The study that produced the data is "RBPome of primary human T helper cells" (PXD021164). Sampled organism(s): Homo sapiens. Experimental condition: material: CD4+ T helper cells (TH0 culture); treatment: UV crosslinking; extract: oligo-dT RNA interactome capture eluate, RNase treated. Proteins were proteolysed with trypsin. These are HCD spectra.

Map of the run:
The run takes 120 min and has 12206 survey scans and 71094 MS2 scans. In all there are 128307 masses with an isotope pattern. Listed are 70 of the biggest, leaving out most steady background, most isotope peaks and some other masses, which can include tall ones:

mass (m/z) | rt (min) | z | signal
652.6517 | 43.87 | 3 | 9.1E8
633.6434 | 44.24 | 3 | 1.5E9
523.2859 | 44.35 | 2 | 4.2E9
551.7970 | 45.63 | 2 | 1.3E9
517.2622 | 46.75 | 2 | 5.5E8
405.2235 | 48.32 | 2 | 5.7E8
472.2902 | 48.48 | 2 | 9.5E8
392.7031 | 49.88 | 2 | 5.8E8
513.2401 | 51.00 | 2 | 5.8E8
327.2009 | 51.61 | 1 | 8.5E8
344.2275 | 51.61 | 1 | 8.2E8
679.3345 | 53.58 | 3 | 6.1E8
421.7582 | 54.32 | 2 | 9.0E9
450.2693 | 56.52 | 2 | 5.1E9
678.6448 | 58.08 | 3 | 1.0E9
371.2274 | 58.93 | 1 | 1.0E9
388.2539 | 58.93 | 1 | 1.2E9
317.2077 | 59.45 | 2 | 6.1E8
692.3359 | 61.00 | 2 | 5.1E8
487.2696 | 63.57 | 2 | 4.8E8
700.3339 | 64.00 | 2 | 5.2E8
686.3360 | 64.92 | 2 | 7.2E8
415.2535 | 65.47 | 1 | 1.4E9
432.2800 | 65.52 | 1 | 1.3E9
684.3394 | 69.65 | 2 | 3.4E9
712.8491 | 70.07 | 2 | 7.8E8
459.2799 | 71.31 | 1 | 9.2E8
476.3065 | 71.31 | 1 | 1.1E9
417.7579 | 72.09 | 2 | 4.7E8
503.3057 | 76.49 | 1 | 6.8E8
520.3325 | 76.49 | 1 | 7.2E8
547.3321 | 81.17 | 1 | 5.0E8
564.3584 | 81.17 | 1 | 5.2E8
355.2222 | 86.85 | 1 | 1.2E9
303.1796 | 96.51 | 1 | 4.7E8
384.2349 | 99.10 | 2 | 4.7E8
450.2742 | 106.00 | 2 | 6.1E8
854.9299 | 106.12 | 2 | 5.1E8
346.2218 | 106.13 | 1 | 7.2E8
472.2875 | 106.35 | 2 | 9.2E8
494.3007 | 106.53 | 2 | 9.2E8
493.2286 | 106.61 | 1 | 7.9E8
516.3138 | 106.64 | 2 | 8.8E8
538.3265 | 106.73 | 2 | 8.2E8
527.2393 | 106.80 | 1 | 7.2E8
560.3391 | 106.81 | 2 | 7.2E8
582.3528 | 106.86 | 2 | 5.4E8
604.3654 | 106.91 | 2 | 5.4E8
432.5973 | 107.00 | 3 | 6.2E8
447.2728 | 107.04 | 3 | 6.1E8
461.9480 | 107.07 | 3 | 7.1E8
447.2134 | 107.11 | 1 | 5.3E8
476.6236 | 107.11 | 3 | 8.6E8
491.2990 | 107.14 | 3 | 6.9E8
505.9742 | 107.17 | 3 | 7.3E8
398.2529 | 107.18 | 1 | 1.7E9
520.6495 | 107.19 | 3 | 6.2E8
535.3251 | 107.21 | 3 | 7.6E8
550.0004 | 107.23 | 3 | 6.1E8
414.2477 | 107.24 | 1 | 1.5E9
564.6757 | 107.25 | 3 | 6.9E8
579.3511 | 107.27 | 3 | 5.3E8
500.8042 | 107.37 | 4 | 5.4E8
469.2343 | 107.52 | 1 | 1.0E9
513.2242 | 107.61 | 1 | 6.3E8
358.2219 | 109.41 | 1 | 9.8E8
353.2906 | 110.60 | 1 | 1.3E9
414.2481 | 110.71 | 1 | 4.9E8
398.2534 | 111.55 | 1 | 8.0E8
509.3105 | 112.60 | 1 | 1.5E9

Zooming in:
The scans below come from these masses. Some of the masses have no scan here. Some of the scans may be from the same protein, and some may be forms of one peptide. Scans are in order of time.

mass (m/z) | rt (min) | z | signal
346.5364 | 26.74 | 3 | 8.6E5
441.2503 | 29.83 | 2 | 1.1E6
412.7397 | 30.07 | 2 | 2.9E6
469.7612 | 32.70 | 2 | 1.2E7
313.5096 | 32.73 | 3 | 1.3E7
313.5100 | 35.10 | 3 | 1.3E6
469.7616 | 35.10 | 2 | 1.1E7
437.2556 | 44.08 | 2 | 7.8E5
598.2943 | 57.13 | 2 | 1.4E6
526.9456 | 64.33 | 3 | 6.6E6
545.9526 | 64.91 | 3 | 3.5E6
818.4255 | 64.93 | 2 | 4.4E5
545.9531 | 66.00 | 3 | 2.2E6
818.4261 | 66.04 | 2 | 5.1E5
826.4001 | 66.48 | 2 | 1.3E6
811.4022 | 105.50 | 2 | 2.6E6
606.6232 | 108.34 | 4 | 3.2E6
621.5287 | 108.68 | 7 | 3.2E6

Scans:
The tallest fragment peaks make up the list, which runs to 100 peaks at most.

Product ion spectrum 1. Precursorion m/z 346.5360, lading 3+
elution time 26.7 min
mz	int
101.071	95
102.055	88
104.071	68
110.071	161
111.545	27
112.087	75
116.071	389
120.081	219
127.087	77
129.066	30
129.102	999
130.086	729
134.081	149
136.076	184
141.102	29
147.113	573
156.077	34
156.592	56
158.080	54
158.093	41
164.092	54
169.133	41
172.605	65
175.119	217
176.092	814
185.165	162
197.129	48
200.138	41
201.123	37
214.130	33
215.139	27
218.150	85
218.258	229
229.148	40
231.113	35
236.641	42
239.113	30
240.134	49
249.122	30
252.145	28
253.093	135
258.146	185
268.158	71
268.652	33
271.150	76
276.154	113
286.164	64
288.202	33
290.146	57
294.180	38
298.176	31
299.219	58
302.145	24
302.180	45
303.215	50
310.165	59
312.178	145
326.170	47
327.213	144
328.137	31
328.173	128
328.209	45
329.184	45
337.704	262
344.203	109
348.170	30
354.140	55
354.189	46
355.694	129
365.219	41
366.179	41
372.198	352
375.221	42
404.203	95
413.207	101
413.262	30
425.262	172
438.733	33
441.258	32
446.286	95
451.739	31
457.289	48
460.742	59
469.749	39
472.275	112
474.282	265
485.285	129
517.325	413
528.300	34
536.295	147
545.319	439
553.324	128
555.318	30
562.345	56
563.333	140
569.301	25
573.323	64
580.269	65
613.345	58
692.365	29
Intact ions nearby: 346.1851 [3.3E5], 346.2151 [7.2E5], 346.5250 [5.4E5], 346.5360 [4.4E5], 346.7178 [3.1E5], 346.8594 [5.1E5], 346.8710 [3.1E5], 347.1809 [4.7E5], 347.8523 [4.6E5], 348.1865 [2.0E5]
Assignments: 175.119 (y1 +R) | 312.178 (y2 +H) | 156.592 (y2++) | 425.262 (y3 +L) | 553.324 (y4 +Q) | 441.258 (y7++ +NTL) | 271.150 (b2 +RN) | 372.198 (b3 +T) | 485.285 (b4 +L) | 613.345 (b5 +Q) | 158.093 (y1-NH3) | 536.295 (y4-NH3) | 268.652 (y4-NH3++) | 375.221 (y6-H2O++) | 354.189 (b3-H2O) | 344.203 (a3) | 457.289 (a4) | 101.071 (imm(Q)) | 110.071 (imm(H)) | 112.087 (imm(R-NH3))
Proposed sequence: RNTLQLHR [0.99]

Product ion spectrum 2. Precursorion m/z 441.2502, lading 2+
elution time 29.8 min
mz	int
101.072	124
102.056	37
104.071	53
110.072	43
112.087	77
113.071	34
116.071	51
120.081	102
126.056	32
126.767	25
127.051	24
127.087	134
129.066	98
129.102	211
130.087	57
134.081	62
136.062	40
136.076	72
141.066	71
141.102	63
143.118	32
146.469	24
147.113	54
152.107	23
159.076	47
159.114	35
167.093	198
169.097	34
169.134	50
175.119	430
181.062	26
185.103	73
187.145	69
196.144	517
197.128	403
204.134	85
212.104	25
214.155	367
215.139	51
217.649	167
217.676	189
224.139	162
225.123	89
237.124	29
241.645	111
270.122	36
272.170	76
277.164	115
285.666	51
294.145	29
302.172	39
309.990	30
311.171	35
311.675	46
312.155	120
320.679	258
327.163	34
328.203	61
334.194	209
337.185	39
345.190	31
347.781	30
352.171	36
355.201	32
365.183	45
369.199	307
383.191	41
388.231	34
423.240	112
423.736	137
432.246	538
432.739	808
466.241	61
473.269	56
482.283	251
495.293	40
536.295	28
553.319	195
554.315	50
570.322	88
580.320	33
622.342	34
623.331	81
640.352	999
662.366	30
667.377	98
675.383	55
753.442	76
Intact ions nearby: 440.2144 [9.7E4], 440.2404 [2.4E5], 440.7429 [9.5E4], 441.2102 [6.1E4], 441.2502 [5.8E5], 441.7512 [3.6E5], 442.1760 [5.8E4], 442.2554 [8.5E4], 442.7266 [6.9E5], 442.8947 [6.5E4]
Assignments: 175.119 (y1 +R) | 369.199 (y2 +H[+57.0215]) | 482.283 (y3 +L) | 553.319 (y4 +A) | 277.164 (y4++) | 640.352 (y5 +S) | 320.679 (y5++) | 753.442 (y6 +L) | 352.171 (y2-NH3) | 536.295 (y4-NH3) | 622.342 (y5-H2O) | 623.331 (y5-NH3) | 311.675 (y5-H2O++) | 224.139 (b2-H2O) | 225.123 (b2-NH3) | 311.171 (b3-H2O) | 312.155 (b3-NH3) | 383.191 (b4-NH3) | 495.293 (b5-H2O) | 345.190 (b6-H2O++) | 101.072 (a1) | 214.155 (a2) | 432.246 (parent-H2O++) | 432.739 (parent-NH3++) | 141.066 (internal-SA-H2O) | 159.076 (internal-SA) | 466.241 (internal-SALH[+57.0215]) | 110.072 (imm(H)) | 112.087 (imm(R-NH3))
Proposed sequence: QLSALH[+57.0215]R [0.75]; alternatively anything else [0.25]

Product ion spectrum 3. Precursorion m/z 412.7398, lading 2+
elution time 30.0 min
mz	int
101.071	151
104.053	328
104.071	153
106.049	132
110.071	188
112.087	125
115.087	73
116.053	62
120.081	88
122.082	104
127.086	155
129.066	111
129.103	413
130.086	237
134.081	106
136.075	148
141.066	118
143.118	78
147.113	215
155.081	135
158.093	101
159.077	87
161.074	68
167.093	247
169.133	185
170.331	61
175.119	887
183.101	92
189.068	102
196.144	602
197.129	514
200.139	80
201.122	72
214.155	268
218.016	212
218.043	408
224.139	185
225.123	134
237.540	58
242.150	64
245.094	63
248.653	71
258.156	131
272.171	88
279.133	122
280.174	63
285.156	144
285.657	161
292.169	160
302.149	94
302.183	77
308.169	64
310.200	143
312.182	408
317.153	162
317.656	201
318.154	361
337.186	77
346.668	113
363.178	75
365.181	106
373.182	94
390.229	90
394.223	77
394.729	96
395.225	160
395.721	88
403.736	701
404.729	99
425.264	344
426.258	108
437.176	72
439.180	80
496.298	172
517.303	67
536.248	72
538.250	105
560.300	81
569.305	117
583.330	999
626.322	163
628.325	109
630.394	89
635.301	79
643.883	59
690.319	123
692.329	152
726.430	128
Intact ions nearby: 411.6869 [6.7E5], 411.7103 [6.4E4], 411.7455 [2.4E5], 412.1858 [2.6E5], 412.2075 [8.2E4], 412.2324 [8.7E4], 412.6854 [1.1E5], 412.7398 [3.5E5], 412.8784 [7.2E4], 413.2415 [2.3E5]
Assignments: 175.119 (y1 +R) | 312.182 (y2 +H) | 425.264 (y3 +L) | 496.298 (y4 +A) | 248.653 (y4++) | 583.330 (y5 +S) | 292.169 (y5++) | 242.150 (b2 +QL) | 158.093 (y1-NH3) | 224.139 (b2-H2O) | 225.123 (b2-NH3) | 101.071 (a1) | 214.155 (a2) | 403.736 (parent-H2O++) | 110.071 (imm(H)) | 112.087 (imm(R-NH3))
Proposed sequence: QLSALHR [0.90]

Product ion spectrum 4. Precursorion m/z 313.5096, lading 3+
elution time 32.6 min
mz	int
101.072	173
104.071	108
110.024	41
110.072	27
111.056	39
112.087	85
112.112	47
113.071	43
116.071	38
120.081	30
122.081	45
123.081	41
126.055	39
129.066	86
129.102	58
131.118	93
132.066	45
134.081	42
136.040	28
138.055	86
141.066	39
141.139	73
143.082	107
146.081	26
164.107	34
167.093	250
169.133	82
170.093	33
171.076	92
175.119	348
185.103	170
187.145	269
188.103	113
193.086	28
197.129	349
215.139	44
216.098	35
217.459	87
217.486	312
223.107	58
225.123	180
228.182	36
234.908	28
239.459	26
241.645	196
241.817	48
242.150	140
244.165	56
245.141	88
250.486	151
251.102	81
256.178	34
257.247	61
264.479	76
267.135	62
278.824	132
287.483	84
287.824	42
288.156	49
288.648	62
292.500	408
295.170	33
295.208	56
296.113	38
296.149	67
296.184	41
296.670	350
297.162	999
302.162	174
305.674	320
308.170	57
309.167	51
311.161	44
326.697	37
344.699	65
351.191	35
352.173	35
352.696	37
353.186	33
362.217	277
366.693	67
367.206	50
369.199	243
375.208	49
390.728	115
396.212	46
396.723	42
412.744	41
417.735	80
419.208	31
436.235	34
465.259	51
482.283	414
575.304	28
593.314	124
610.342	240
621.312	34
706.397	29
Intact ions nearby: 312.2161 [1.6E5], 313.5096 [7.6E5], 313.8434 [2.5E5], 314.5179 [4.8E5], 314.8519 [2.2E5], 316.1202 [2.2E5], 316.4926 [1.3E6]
Assignments: 175.119 (y1 +R) | 369.199 (y2 +H[+57.0215]) | 185.103 (y2++) | 482.283 (y3 +L) | 241.645 (y3++) | 610.342 (y4 +Q) | 305.674 (y4++) | 362.217 (y5++ +L) | 412.744 (y6++ +T) | 216.098 (b2 +NT) | 351.191 (y2-H2O) | 352.173 (y2-NH3) | 465.259 (y3-NH3) | 593.314 (y4-NH3) | 297.162 (y4-NH3++) | 706.397 (y5-NH3) | 188.103 (a2) | 101.072 (imm(Q)) | 110.072 (imm(H)) | 112.087 (imm(R-NH3))
Proposed sequence: NTLQLH[+57.0215]R [0.90]

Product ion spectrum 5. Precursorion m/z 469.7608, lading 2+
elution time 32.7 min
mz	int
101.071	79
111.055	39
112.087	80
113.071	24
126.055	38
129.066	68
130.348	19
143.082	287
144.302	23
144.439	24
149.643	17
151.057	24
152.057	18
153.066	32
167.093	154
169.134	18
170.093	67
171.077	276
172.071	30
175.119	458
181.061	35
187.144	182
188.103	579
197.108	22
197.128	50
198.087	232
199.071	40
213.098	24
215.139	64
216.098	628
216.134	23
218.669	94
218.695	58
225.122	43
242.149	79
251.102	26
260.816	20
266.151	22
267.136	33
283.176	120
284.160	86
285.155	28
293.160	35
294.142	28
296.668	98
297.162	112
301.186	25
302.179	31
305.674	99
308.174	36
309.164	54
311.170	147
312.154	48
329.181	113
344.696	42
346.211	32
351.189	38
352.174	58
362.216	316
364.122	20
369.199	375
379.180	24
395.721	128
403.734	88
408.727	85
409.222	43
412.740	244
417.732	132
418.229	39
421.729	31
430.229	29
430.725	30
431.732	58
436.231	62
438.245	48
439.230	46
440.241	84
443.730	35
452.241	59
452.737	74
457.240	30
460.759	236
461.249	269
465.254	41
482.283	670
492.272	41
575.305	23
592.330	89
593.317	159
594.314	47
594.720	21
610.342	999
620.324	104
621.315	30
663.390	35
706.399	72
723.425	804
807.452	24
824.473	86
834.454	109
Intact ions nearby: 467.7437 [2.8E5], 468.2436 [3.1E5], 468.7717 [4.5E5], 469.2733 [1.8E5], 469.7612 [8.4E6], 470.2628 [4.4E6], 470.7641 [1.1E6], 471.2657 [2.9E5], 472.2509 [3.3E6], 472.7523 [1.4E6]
Same neutral mass as scan 4, at another charge and at about the same time. Recurring here: that scan's b2, y1, y2, y3, y4, y4++, y5++ and y6++.
Assignments: 175.119 (y1 +R) | 369.199 (y2 +H[+57.0215]) | 482.283 (y3 +L) | 610.342 (y4 +Q) | 305.674 (y4++) | 723.425 (y5 +L) | 362.216 (y5++) | 824.473 (y6 +T) | 412.740 (y6++) | 216.098 (b2 +NT) | 329.181 (b3 +L) | 457.240 (b4 +Q) | 351.189 (y2-H2O) | 352.174 (y2-NH3) | 465.254 (y3-NH3) | 592.330 (y4-H2O) | 593.317 (y4-NH3) | 297.162 (y4-NH3++) | 706.399 (y5-NH3) | 807.452 (y6-NH3) | 403.734 (y6-H2O++) | 198.087 (b2-H2O) | 199.071 (b2-NH3) | 311.170 (b3-H2O) | 312.154 (b3-NH3) | 439.230 (b4-H2O) | 188.103 (a2) | 301.186 (a3) | 460.759 (parent-H2O++) | 461.249 (parent-NH3++) | 187.144 (internal-TL-CO) | 197.128 (internal-TL-H2O) | 215.139 (internal-TL) | 242.149 (internal-LQ) | 308.174 (internal-LH[+57.0215]) | 436.231 (internal-QLH[+57.0215]) | 101.071 (imm(Q)) | 112.087 (imm(R-NH3))
Proposed sequence: NTLQLH[+57.0215]R [0.90]

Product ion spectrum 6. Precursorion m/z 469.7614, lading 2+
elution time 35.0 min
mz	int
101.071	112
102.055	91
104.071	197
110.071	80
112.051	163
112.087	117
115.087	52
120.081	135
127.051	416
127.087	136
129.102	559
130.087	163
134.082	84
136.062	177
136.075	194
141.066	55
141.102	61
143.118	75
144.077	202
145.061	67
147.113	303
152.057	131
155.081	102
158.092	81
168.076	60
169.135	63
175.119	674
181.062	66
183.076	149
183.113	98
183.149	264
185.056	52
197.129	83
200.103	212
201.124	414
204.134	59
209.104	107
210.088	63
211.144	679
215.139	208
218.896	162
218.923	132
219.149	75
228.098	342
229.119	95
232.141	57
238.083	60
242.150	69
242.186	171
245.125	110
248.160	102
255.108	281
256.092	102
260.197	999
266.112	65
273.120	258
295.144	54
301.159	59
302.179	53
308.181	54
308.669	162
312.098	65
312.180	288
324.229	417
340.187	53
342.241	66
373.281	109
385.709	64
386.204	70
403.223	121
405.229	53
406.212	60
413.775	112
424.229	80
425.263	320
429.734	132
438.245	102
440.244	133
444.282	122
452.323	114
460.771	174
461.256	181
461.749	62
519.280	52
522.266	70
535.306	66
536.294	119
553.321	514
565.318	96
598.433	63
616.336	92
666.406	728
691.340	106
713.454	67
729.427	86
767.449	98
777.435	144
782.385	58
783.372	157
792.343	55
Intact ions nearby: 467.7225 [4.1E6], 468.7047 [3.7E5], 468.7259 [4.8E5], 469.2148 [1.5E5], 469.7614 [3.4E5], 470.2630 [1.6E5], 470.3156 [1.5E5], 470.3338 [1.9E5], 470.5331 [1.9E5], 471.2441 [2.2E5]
Relative to scan 1, this peptide measures about 99.08 Da lighter. Recurring here: scan 1's y1, y2, y3 and y4. Shifted by that mass: that scan's b3 to 273.120 (b2 here), b4 to 386.204 (b3 here).
Assignments: 175.119 (y1 +R) | 312.180 (y2 +H) | 425.263 (y3 +L) | 553.321 (y4 +Q) | 666.406 (y5 +L) | 767.449 (y6 +T) | 273.120 (b2 +[+57.0215]-NT) | 386.204 (b3 +L) | 158.092 (y1-NH3) | 535.306 (y4-H2O) | 536.294 (y4-NH3) | 255.108 (b2-H2O) | 256.092 (b2-NH3) | 144.077 (a1) | 245.125 (a2) | 101.071 (imm(Q)) | 110.071 (imm(H)) | 112.087 (imm(R-NH3))
Proposed sequence: [+57.0215]-NTLQLHR [0.85]; alternatively anything else [0.15]

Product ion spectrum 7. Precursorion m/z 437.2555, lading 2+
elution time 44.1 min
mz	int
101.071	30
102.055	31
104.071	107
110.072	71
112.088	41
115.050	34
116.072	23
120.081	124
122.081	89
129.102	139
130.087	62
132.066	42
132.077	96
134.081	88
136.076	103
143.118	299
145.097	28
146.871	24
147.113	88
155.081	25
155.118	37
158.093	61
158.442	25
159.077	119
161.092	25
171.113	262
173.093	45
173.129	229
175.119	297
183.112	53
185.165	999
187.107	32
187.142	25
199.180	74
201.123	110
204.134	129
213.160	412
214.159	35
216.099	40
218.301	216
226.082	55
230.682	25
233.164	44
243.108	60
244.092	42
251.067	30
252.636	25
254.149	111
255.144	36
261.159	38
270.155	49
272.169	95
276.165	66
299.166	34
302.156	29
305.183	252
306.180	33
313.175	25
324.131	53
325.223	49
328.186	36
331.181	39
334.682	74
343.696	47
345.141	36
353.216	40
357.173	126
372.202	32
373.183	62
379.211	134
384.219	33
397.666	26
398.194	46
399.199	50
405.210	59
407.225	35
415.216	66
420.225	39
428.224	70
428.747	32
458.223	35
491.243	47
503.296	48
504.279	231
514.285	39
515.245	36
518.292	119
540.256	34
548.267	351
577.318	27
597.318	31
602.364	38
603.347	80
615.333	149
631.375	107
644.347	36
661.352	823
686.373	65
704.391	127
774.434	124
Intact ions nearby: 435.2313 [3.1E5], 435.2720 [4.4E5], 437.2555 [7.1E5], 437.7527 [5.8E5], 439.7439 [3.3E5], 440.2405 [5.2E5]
Assignments: 147.113 (y1 +K) | 204.134 (y2 +G) | 305.183 (y3 +T) | 491.243 (y4 +E[+57.0215]) | 548.267 (y5 +G) | 661.352 (y6 +L) | 331.181 (y6++) | 774.434 (y7 +L) | 213.160 (b2 +VL) | 129.102 (y1-H2O) | 130.087 (y1-NH3) | 187.107 (y2-NH3) | 379.211 (y7-NH3++) | 185.165 (a2) | 345.141 (internal-GE[+57.0215]T) | 458.223 (internal-LGE[+57.0215]T)
Proposed sequence: VLLGE[+57.0215]TGK [0.90]

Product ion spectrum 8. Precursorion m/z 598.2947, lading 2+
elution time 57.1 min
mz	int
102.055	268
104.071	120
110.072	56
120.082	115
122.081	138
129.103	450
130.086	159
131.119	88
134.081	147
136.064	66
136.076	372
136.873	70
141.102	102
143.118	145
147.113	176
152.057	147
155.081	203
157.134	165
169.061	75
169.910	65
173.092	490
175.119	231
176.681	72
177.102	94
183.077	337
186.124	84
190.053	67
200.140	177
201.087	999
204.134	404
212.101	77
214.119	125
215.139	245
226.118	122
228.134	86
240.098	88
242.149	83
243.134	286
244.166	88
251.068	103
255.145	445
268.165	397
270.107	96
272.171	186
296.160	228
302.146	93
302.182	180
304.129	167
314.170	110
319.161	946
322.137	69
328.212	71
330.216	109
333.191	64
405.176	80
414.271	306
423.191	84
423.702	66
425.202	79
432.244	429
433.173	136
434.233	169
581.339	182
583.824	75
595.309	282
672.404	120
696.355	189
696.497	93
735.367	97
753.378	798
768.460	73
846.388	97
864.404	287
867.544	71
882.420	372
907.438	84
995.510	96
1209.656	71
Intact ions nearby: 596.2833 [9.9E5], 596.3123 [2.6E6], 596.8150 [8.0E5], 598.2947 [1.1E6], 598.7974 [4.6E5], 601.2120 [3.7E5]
Assignments: 147.113 (y1 +K) | 319.161 (y2 +D[+57.0215]) | 432.244 (y3 +I) | 595.309 (y4 +Y) | 696.355 (y5 +T) | 753.378 (y6 +G) | 882.420 (y7 +E) | 995.510 (y8 +I) | 201.087 (b2 +EA) | 314.170 (b3 +I) | 129.103 (y1-H2O) | 130.086 (y1-NH3) | 735.367 (y6-H2O) | 864.404 (y7-H2O) | 183.077 (b2-H2O) | 296.160 (b3-H2O) | 425.202 (b4-H2O) | 102.055 (a1) | 173.092 (a2) | 215.139 (internal-IE-CO) | 243.134 (internal-IE) | 304.129 (internal-GTY-H2O) | 322.137 (internal-GTY) | 136.076 (imm(Y))
Proposed sequence: EAIEGTYID[+57.0215]K [0.75]; alternatively anything else [0.25]

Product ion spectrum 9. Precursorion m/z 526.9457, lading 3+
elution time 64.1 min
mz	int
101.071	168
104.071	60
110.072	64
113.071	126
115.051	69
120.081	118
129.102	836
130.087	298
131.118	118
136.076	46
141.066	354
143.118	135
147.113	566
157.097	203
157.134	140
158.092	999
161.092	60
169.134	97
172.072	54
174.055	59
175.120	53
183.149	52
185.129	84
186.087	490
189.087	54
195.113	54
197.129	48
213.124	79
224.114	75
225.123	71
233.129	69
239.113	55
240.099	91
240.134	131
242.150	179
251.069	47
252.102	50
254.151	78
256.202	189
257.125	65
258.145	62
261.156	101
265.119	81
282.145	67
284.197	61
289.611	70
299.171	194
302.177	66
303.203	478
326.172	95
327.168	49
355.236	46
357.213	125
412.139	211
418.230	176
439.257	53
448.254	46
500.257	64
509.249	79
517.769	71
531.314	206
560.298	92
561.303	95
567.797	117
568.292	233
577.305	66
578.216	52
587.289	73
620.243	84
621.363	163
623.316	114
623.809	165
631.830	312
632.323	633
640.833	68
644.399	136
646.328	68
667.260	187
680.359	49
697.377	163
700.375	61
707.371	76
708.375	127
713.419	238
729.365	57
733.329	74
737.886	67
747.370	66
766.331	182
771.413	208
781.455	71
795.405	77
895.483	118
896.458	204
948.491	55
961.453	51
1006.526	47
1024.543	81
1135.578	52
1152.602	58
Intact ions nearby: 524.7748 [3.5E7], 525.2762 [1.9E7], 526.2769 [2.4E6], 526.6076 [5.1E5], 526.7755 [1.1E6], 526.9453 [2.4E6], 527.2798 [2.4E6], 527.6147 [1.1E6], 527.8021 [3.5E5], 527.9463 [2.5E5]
Assignments: 147.113 (y1 +K) | 303.203 (y3 +GV) | 418.230 (y4 +D) | 531.314 (y5 +I) | 644.399 (y6 +I) | 781.455 (y7 +H) | 448.254 (y8++ +N) | 1024.543 (y9 +E) | 1152.602 (y10 +Q) | 640.833 (y11++ +Q) | 697.377 (y12++ +L) | 186.087 (b2 +NA) | 299.171 (b3 +L) | 129.102 (y1-H2O) | 130.087 (y1-NH3) | 1006.526 (y9-H2O) | 1135.578 (y10-NH3) | 567.797 (y10-H2O++) | 568.292 (y10-NH3++) | 631.830 (y11-H2O++) | 632.323 (y11-NH3++) | 282.145 (b3-NH3) | 158.092 (a2) | 157.097 (internal-GV) | 157.134 (internal-AL-CO) | 185.129 (internal-AL) | 242.150 (internal-LQ) | 257.125 (internal-QQ) | 101.071 (imm(Q)) | 110.072 (imm(H))
Proposed sequence: NALQQENHIIDGVK [0.99]

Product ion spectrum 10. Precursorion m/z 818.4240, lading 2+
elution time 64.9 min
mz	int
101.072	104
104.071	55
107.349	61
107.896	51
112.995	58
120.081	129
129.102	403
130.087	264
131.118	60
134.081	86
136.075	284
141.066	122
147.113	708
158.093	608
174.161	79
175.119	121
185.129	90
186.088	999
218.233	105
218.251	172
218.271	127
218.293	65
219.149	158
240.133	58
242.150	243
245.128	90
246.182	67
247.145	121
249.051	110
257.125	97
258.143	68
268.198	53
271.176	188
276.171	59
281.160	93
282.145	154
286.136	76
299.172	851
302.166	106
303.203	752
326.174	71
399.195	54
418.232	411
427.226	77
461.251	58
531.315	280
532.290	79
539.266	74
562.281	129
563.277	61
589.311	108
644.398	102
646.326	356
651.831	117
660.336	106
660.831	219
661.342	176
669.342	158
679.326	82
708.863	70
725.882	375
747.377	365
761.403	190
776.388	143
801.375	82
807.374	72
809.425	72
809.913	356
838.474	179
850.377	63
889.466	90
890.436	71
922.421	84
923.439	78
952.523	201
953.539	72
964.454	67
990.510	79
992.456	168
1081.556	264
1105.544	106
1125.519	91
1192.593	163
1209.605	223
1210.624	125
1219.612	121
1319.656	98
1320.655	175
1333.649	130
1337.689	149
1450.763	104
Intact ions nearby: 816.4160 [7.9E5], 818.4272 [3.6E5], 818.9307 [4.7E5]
Against scan 9, this peptide measures about 57.02 Da heavier. Recurring here: scan 9's b2, b3, y1, y3, y4, y5 and y6. Moved by the same mass, divided by the ion's charge: that scan's y7 to 838.474, y9 to 1081.556, y11++ to 669.342, y12++ to 725.882.
Assignments: 147.113 (y1 +K) | 246.182 (y2 +V) | 303.203 (y3 +G) | 418.232 (y4 +D) | 531.315 (y5 +I) | 644.398 (y6 +I) | 838.474 (y7 +H[+57.0215]) | 952.523 (y8 +N) | 1081.556 (y9 +E) | 1337.689 (y11 +QQ) | 669.342 (y11++) | 1450.763 (y12 +L) | 725.882 (y12++) | 761.403 (y13++ +A) | 186.088 (b2 +NA) | 299.172 (b3 +L) | 427.226 (b4 +Q) | 992.456 (b8) | 1105.544 (b9 +I) | 1333.649 (b11 +ID) | 129.102 (y1-H2O) | 130.087 (y1-NH3) | 1192.593 (y10-NH3) | 1319.656 (y11-H2O) | 1320.655 (y11-NH3) | 660.336 (y11-H2O++) | 660.831 (y11-NH3++) | 281.160 (b3-H2O) | 282.145 (b3-NH3) | 158.093 (a2) | 271.176 (a3) | 964.454 (a8) | 809.425 (parent-H2O++) | 809.913 (parent-NH3++) | 185.129 (internal-AL) | 242.150 (internal-LQ) | 257.125 (internal-QQ) | 101.072 (imm(Q))
Proposed sequence: NALQQENH[+57.0215]IIDGVK [0.90]

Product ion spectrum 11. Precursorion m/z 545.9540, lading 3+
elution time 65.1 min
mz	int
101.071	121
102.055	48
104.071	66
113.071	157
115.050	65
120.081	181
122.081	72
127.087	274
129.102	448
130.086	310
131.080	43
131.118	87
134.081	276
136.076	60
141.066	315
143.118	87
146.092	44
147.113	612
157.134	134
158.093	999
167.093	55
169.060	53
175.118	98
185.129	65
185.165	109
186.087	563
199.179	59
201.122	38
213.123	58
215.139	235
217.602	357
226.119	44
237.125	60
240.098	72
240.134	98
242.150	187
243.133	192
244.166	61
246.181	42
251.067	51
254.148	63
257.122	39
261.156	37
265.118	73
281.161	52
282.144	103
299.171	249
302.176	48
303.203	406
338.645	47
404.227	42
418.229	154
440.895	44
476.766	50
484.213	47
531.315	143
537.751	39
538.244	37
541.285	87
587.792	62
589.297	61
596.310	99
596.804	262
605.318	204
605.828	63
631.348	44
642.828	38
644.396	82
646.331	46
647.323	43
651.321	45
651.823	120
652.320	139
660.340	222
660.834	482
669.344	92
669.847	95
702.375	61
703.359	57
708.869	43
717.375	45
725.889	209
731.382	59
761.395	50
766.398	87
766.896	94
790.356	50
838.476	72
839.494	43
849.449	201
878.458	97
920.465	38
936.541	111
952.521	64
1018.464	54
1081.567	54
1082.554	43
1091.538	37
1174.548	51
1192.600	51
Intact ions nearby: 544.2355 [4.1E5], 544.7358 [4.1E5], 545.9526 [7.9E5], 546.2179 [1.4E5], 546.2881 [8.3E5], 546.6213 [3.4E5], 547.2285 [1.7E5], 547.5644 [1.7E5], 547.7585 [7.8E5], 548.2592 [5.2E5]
Same neutral mass as scan 10, at another charge and at about the same time. Recurring here: scan 10's y4, y5, y6, y7, y8, y9, y11++ and y12++.
Assignments: 147.113 (y1 +K) | 246.181 (y2 +V) | 303.203 (y3 +G) | 418.229 (y4 +D) | 531.315 (y5 +I) | 644.396 (y6 +I) | 838.476 (y7 +H[+57.0215]) | 952.521 (y8 +N) | 476.766 (y8++) | 1081.567 (y9 +E) | 541.285 (y9++) | 605.318 (y10++ +Q) | 669.344 (y11++ +Q) | 725.889 (y12++ +L) | 186.087 (b2 +NA) | 299.171 (b3 +L) | 129.102 (y1-H2O) | 130.086 (y1-NH3) | 1192.600 (y10-NH3) | 596.310 (y10-H2O++) | 596.804 (y10-NH3++) | 660.340 (y11-H2O++) | 660.834 (y11-NH3++) | 717.375 (y12-NH3++) | 169.060 (b2-NH3) | 281.161 (b3-H2O) | 282.144 (b3-NH3) | 158.093 (a2) | 157.134 (internal-AL-CO) | 185.129 (internal-AL) | 242.150 (internal-LQ) | 257.122 (internal-QQ) | 101.071 (imm(Q)) | 102.055 (imm(E)) | 669.847 (y11++ M+1)
Proposed sequence: NALQQENH[+57.0215]IIDGVK [0.90]

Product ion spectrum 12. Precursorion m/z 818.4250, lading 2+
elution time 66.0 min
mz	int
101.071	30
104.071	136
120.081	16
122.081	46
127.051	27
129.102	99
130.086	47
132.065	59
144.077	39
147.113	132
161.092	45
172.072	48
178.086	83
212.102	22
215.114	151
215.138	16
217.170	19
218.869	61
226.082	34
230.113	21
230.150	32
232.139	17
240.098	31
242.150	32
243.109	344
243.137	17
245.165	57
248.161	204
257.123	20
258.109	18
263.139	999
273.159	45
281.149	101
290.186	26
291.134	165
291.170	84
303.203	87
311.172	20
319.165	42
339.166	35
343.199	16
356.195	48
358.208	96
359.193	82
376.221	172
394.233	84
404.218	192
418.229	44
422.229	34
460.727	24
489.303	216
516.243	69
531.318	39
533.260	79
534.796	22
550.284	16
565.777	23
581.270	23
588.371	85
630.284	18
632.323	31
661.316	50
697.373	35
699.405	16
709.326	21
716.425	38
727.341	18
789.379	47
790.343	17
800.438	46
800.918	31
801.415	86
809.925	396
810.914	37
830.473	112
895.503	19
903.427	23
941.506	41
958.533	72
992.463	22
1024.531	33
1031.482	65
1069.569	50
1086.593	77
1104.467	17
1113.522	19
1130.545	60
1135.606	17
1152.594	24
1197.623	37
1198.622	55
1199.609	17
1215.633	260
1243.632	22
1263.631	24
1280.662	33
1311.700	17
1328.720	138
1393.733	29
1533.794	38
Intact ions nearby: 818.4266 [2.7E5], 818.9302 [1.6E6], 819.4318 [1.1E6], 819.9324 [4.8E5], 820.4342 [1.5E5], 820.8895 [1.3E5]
Same precursor as scan 10. A modification may sit on another residue here, which would move the fragments between the two sites. Shared peaks include that scan's b8, y1, y3, y4 and y5.
Assignments: 147.113 (y1 +K) | 303.203 (y3 +GV) | 418.229 (y4 +D) | 531.318 (y5 +I) | 895.503 (y8 +NHI) | 1024.531 (y9 +E) | 1152.594 (y10 +Q) | 1280.662 (y11 +Q) | 1393.733 (y12 +L) | 697.373 (y12++) | 172.072 (b1 +[+57.0215]-N) | 243.109 (b2 +A) | 356.195 (b3 +L) | 992.463 (b8) | 129.102 (y1-H2O) | 130.086 (y1-NH3) | 1263.631 (y11-NH3) | 632.323 (y11-NH3++) | 226.082 (b2-NH3) | 339.166 (b3-NH3) | 144.077 (a1) | 215.114 (a2) | 809.925 (parent-NH3++) | 101.071 (imm(Q))
Proposed sequence: [+57.0215]-NALQQENHIIDGVK [0.90]

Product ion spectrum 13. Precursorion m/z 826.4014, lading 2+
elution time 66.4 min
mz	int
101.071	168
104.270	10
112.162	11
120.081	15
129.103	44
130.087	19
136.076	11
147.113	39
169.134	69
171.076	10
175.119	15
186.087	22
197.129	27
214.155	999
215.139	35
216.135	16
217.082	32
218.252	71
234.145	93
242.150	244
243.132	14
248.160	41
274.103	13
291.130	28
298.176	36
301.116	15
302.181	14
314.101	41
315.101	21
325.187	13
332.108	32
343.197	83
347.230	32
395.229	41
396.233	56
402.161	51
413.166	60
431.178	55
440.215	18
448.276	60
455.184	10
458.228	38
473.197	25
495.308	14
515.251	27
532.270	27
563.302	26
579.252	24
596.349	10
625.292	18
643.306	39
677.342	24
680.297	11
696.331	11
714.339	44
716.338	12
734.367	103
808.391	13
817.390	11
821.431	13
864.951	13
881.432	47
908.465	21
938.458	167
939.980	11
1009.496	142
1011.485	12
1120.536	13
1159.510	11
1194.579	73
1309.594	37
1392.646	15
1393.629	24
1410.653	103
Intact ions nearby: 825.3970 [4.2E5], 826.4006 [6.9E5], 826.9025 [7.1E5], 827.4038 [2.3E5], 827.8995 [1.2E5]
Assignments: 147.113 (y1 +K) | 234.145 (y2 +S) | 347.230 (y3 +L) | 448.276 (y4 +T) | 563.302 (y5 +D) | 677.342 (y6 +N) | 734.367 (y7 +G) | 881.432 (y8 +F) | 938.458 (y9 +G) | 1009.496 (y10 +A) | 1194.579 (y12 +GQ) | 1309.594 (y13 +D) | 1410.653 (y14 +T) | 242.150 (b2 +[+57.0215]-AI) | 343.197 (b3 +T) | 458.228 (b4 +D) | 515.251 (b5 +G) | 643.306 (b6 +Q) | 714.339 (b7 +A) | 129.103 (y1-H2O) | 130.087 (y1-NH3) | 216.135 (y2-H2O) | 1120.536 (y11-NH3) | 1392.646 (y14-H2O) | 1393.629 (y14-NH3) | 325.187 (b3-H2O) | 440.215 (b4-H2O) | 625.292 (b6-H2O) | 696.331 (b7-H2O) | 101.071 (a1) | 214.155 (a2) | 817.390 (parent-H2O++) | 186.087 (internal-GQ) | 197.129 (internal-IT-H2O) | 215.139 (internal-IT) | 217.082 (internal-TD) | 274.103 (internal-TDG) | 301.116 (internal-DGQ) | 402.161 (internal-TDGQ) | 120.081 (imm(F))
Proposed sequence: [+57.0215]-AITDGQAGFGNDTLSK [0.65]; alternatively anything else [0.35]

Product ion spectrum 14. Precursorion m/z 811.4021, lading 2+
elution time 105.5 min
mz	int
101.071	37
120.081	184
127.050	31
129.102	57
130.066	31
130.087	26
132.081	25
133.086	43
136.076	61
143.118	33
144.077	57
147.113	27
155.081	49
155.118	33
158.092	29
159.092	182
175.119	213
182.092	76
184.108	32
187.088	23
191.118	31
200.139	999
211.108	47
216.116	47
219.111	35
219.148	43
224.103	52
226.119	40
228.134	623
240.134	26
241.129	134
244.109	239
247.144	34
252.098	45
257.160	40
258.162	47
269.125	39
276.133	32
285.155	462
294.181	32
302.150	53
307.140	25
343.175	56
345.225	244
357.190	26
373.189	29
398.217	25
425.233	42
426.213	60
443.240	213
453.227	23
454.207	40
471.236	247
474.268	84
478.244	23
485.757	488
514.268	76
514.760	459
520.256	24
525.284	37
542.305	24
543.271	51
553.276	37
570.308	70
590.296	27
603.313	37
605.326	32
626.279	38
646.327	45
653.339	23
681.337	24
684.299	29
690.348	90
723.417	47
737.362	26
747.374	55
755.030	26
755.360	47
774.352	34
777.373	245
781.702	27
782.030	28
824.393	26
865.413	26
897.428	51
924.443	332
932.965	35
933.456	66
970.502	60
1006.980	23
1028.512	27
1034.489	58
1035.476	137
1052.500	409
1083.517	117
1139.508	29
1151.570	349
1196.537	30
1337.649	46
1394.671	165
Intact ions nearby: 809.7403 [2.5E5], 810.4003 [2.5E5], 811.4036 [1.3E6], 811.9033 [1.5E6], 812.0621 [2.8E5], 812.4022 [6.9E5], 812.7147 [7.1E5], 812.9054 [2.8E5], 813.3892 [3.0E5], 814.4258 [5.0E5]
Assignments: 175.119 (y1 +R) | 345.225 (y3 +GL) | 474.268 (y4 +E) | 603.313 (y5 +E) | 690.348 (y6 +S) | 777.373 (y7 +S) | 924.443 (y8 +F) | 1052.500 (y9 +Q) | 1151.570 (y10 +V) | 1337.649 (y11 +W) | 1394.671 (y12 +G) | 228.134 (b2 +[+57.0215]-GL) | 285.155 (b3 +G) | 471.236 (b4 +W) | 570.308 (b5 +V) | 158.092 (y1-NH3) | 1034.489 (y9-H2O) | 1035.476 (y9-NH3) | 453.227 (b4-H2O) | 681.337 (b6-NH3) | 200.139 (a2) | 257.160 (a3) | 443.240 (a4) | 542.305 (a5) | 216.116 (internal-GW-CO) | 244.109 (internal-GW) | 276.133 (internal-QF) | 343.175 (internal-GWV) | 357.190 (internal-LGW) | 101.071 (imm(Q)) | 120.081 (imm(F)) | 159.092 (imm(W))
Proposed sequence: [+57.0215]-GLGWVQFSSEEGLR [0.50]; alternatively anything else [0.50]

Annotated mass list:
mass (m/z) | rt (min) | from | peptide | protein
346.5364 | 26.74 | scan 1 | RNTLQLHR | RPL15
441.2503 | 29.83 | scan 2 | QLSALH[+57.0215]R (uncertain) | RPL15, if the peptide is right
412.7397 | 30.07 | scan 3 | QLSALHR | RPL15
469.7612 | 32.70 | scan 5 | NTLQLH[+57.0215]R | RPL15
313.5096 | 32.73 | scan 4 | NTLQLH[+57.0215]R | RPL15
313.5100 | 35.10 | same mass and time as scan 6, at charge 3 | [+57.0215]-NTLQLHR | RPL15
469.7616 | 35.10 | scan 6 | [+57.0215]-NTLQLHR | RPL15
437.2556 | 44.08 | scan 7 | VLLGE[+57.0215]TGK | RPS11
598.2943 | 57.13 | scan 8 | EAIEGTYID[+57.0215]K (uncertain) | RPS11, if the peptide is right
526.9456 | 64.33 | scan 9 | NALQQENHIIDGVK | SLIRP
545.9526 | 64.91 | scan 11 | NALQQENH[+57.0215]IIDGVK | SLIRP
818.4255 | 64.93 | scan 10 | NALQQENH[+57.0215]IIDGVK | SLIRP
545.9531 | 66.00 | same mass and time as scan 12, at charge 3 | [+57.0215]-NALQQENHIIDGVK | SLIRP
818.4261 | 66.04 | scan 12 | [+57.0215]-NALQQENHIIDGVK | SLIRP
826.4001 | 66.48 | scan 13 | [+57.0215]-AITDGQAGFGNDTLSK (uncertain) | YTHDF3, if the peptide is right
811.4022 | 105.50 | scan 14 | [+57.0215]-GLGWVQFSSEEGLR (only a guess) | SLIRP, if the peptide is right
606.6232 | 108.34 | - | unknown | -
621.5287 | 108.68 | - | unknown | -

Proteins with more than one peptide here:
- Scans 1, 3, 4, 5 and 6: 3 peptides of Large ribosomal subunit protein eL15 (RPL15, P61313). These scans cover residues 32-38 and 195-202 of its 204 residues. Scan 2 may belong here too.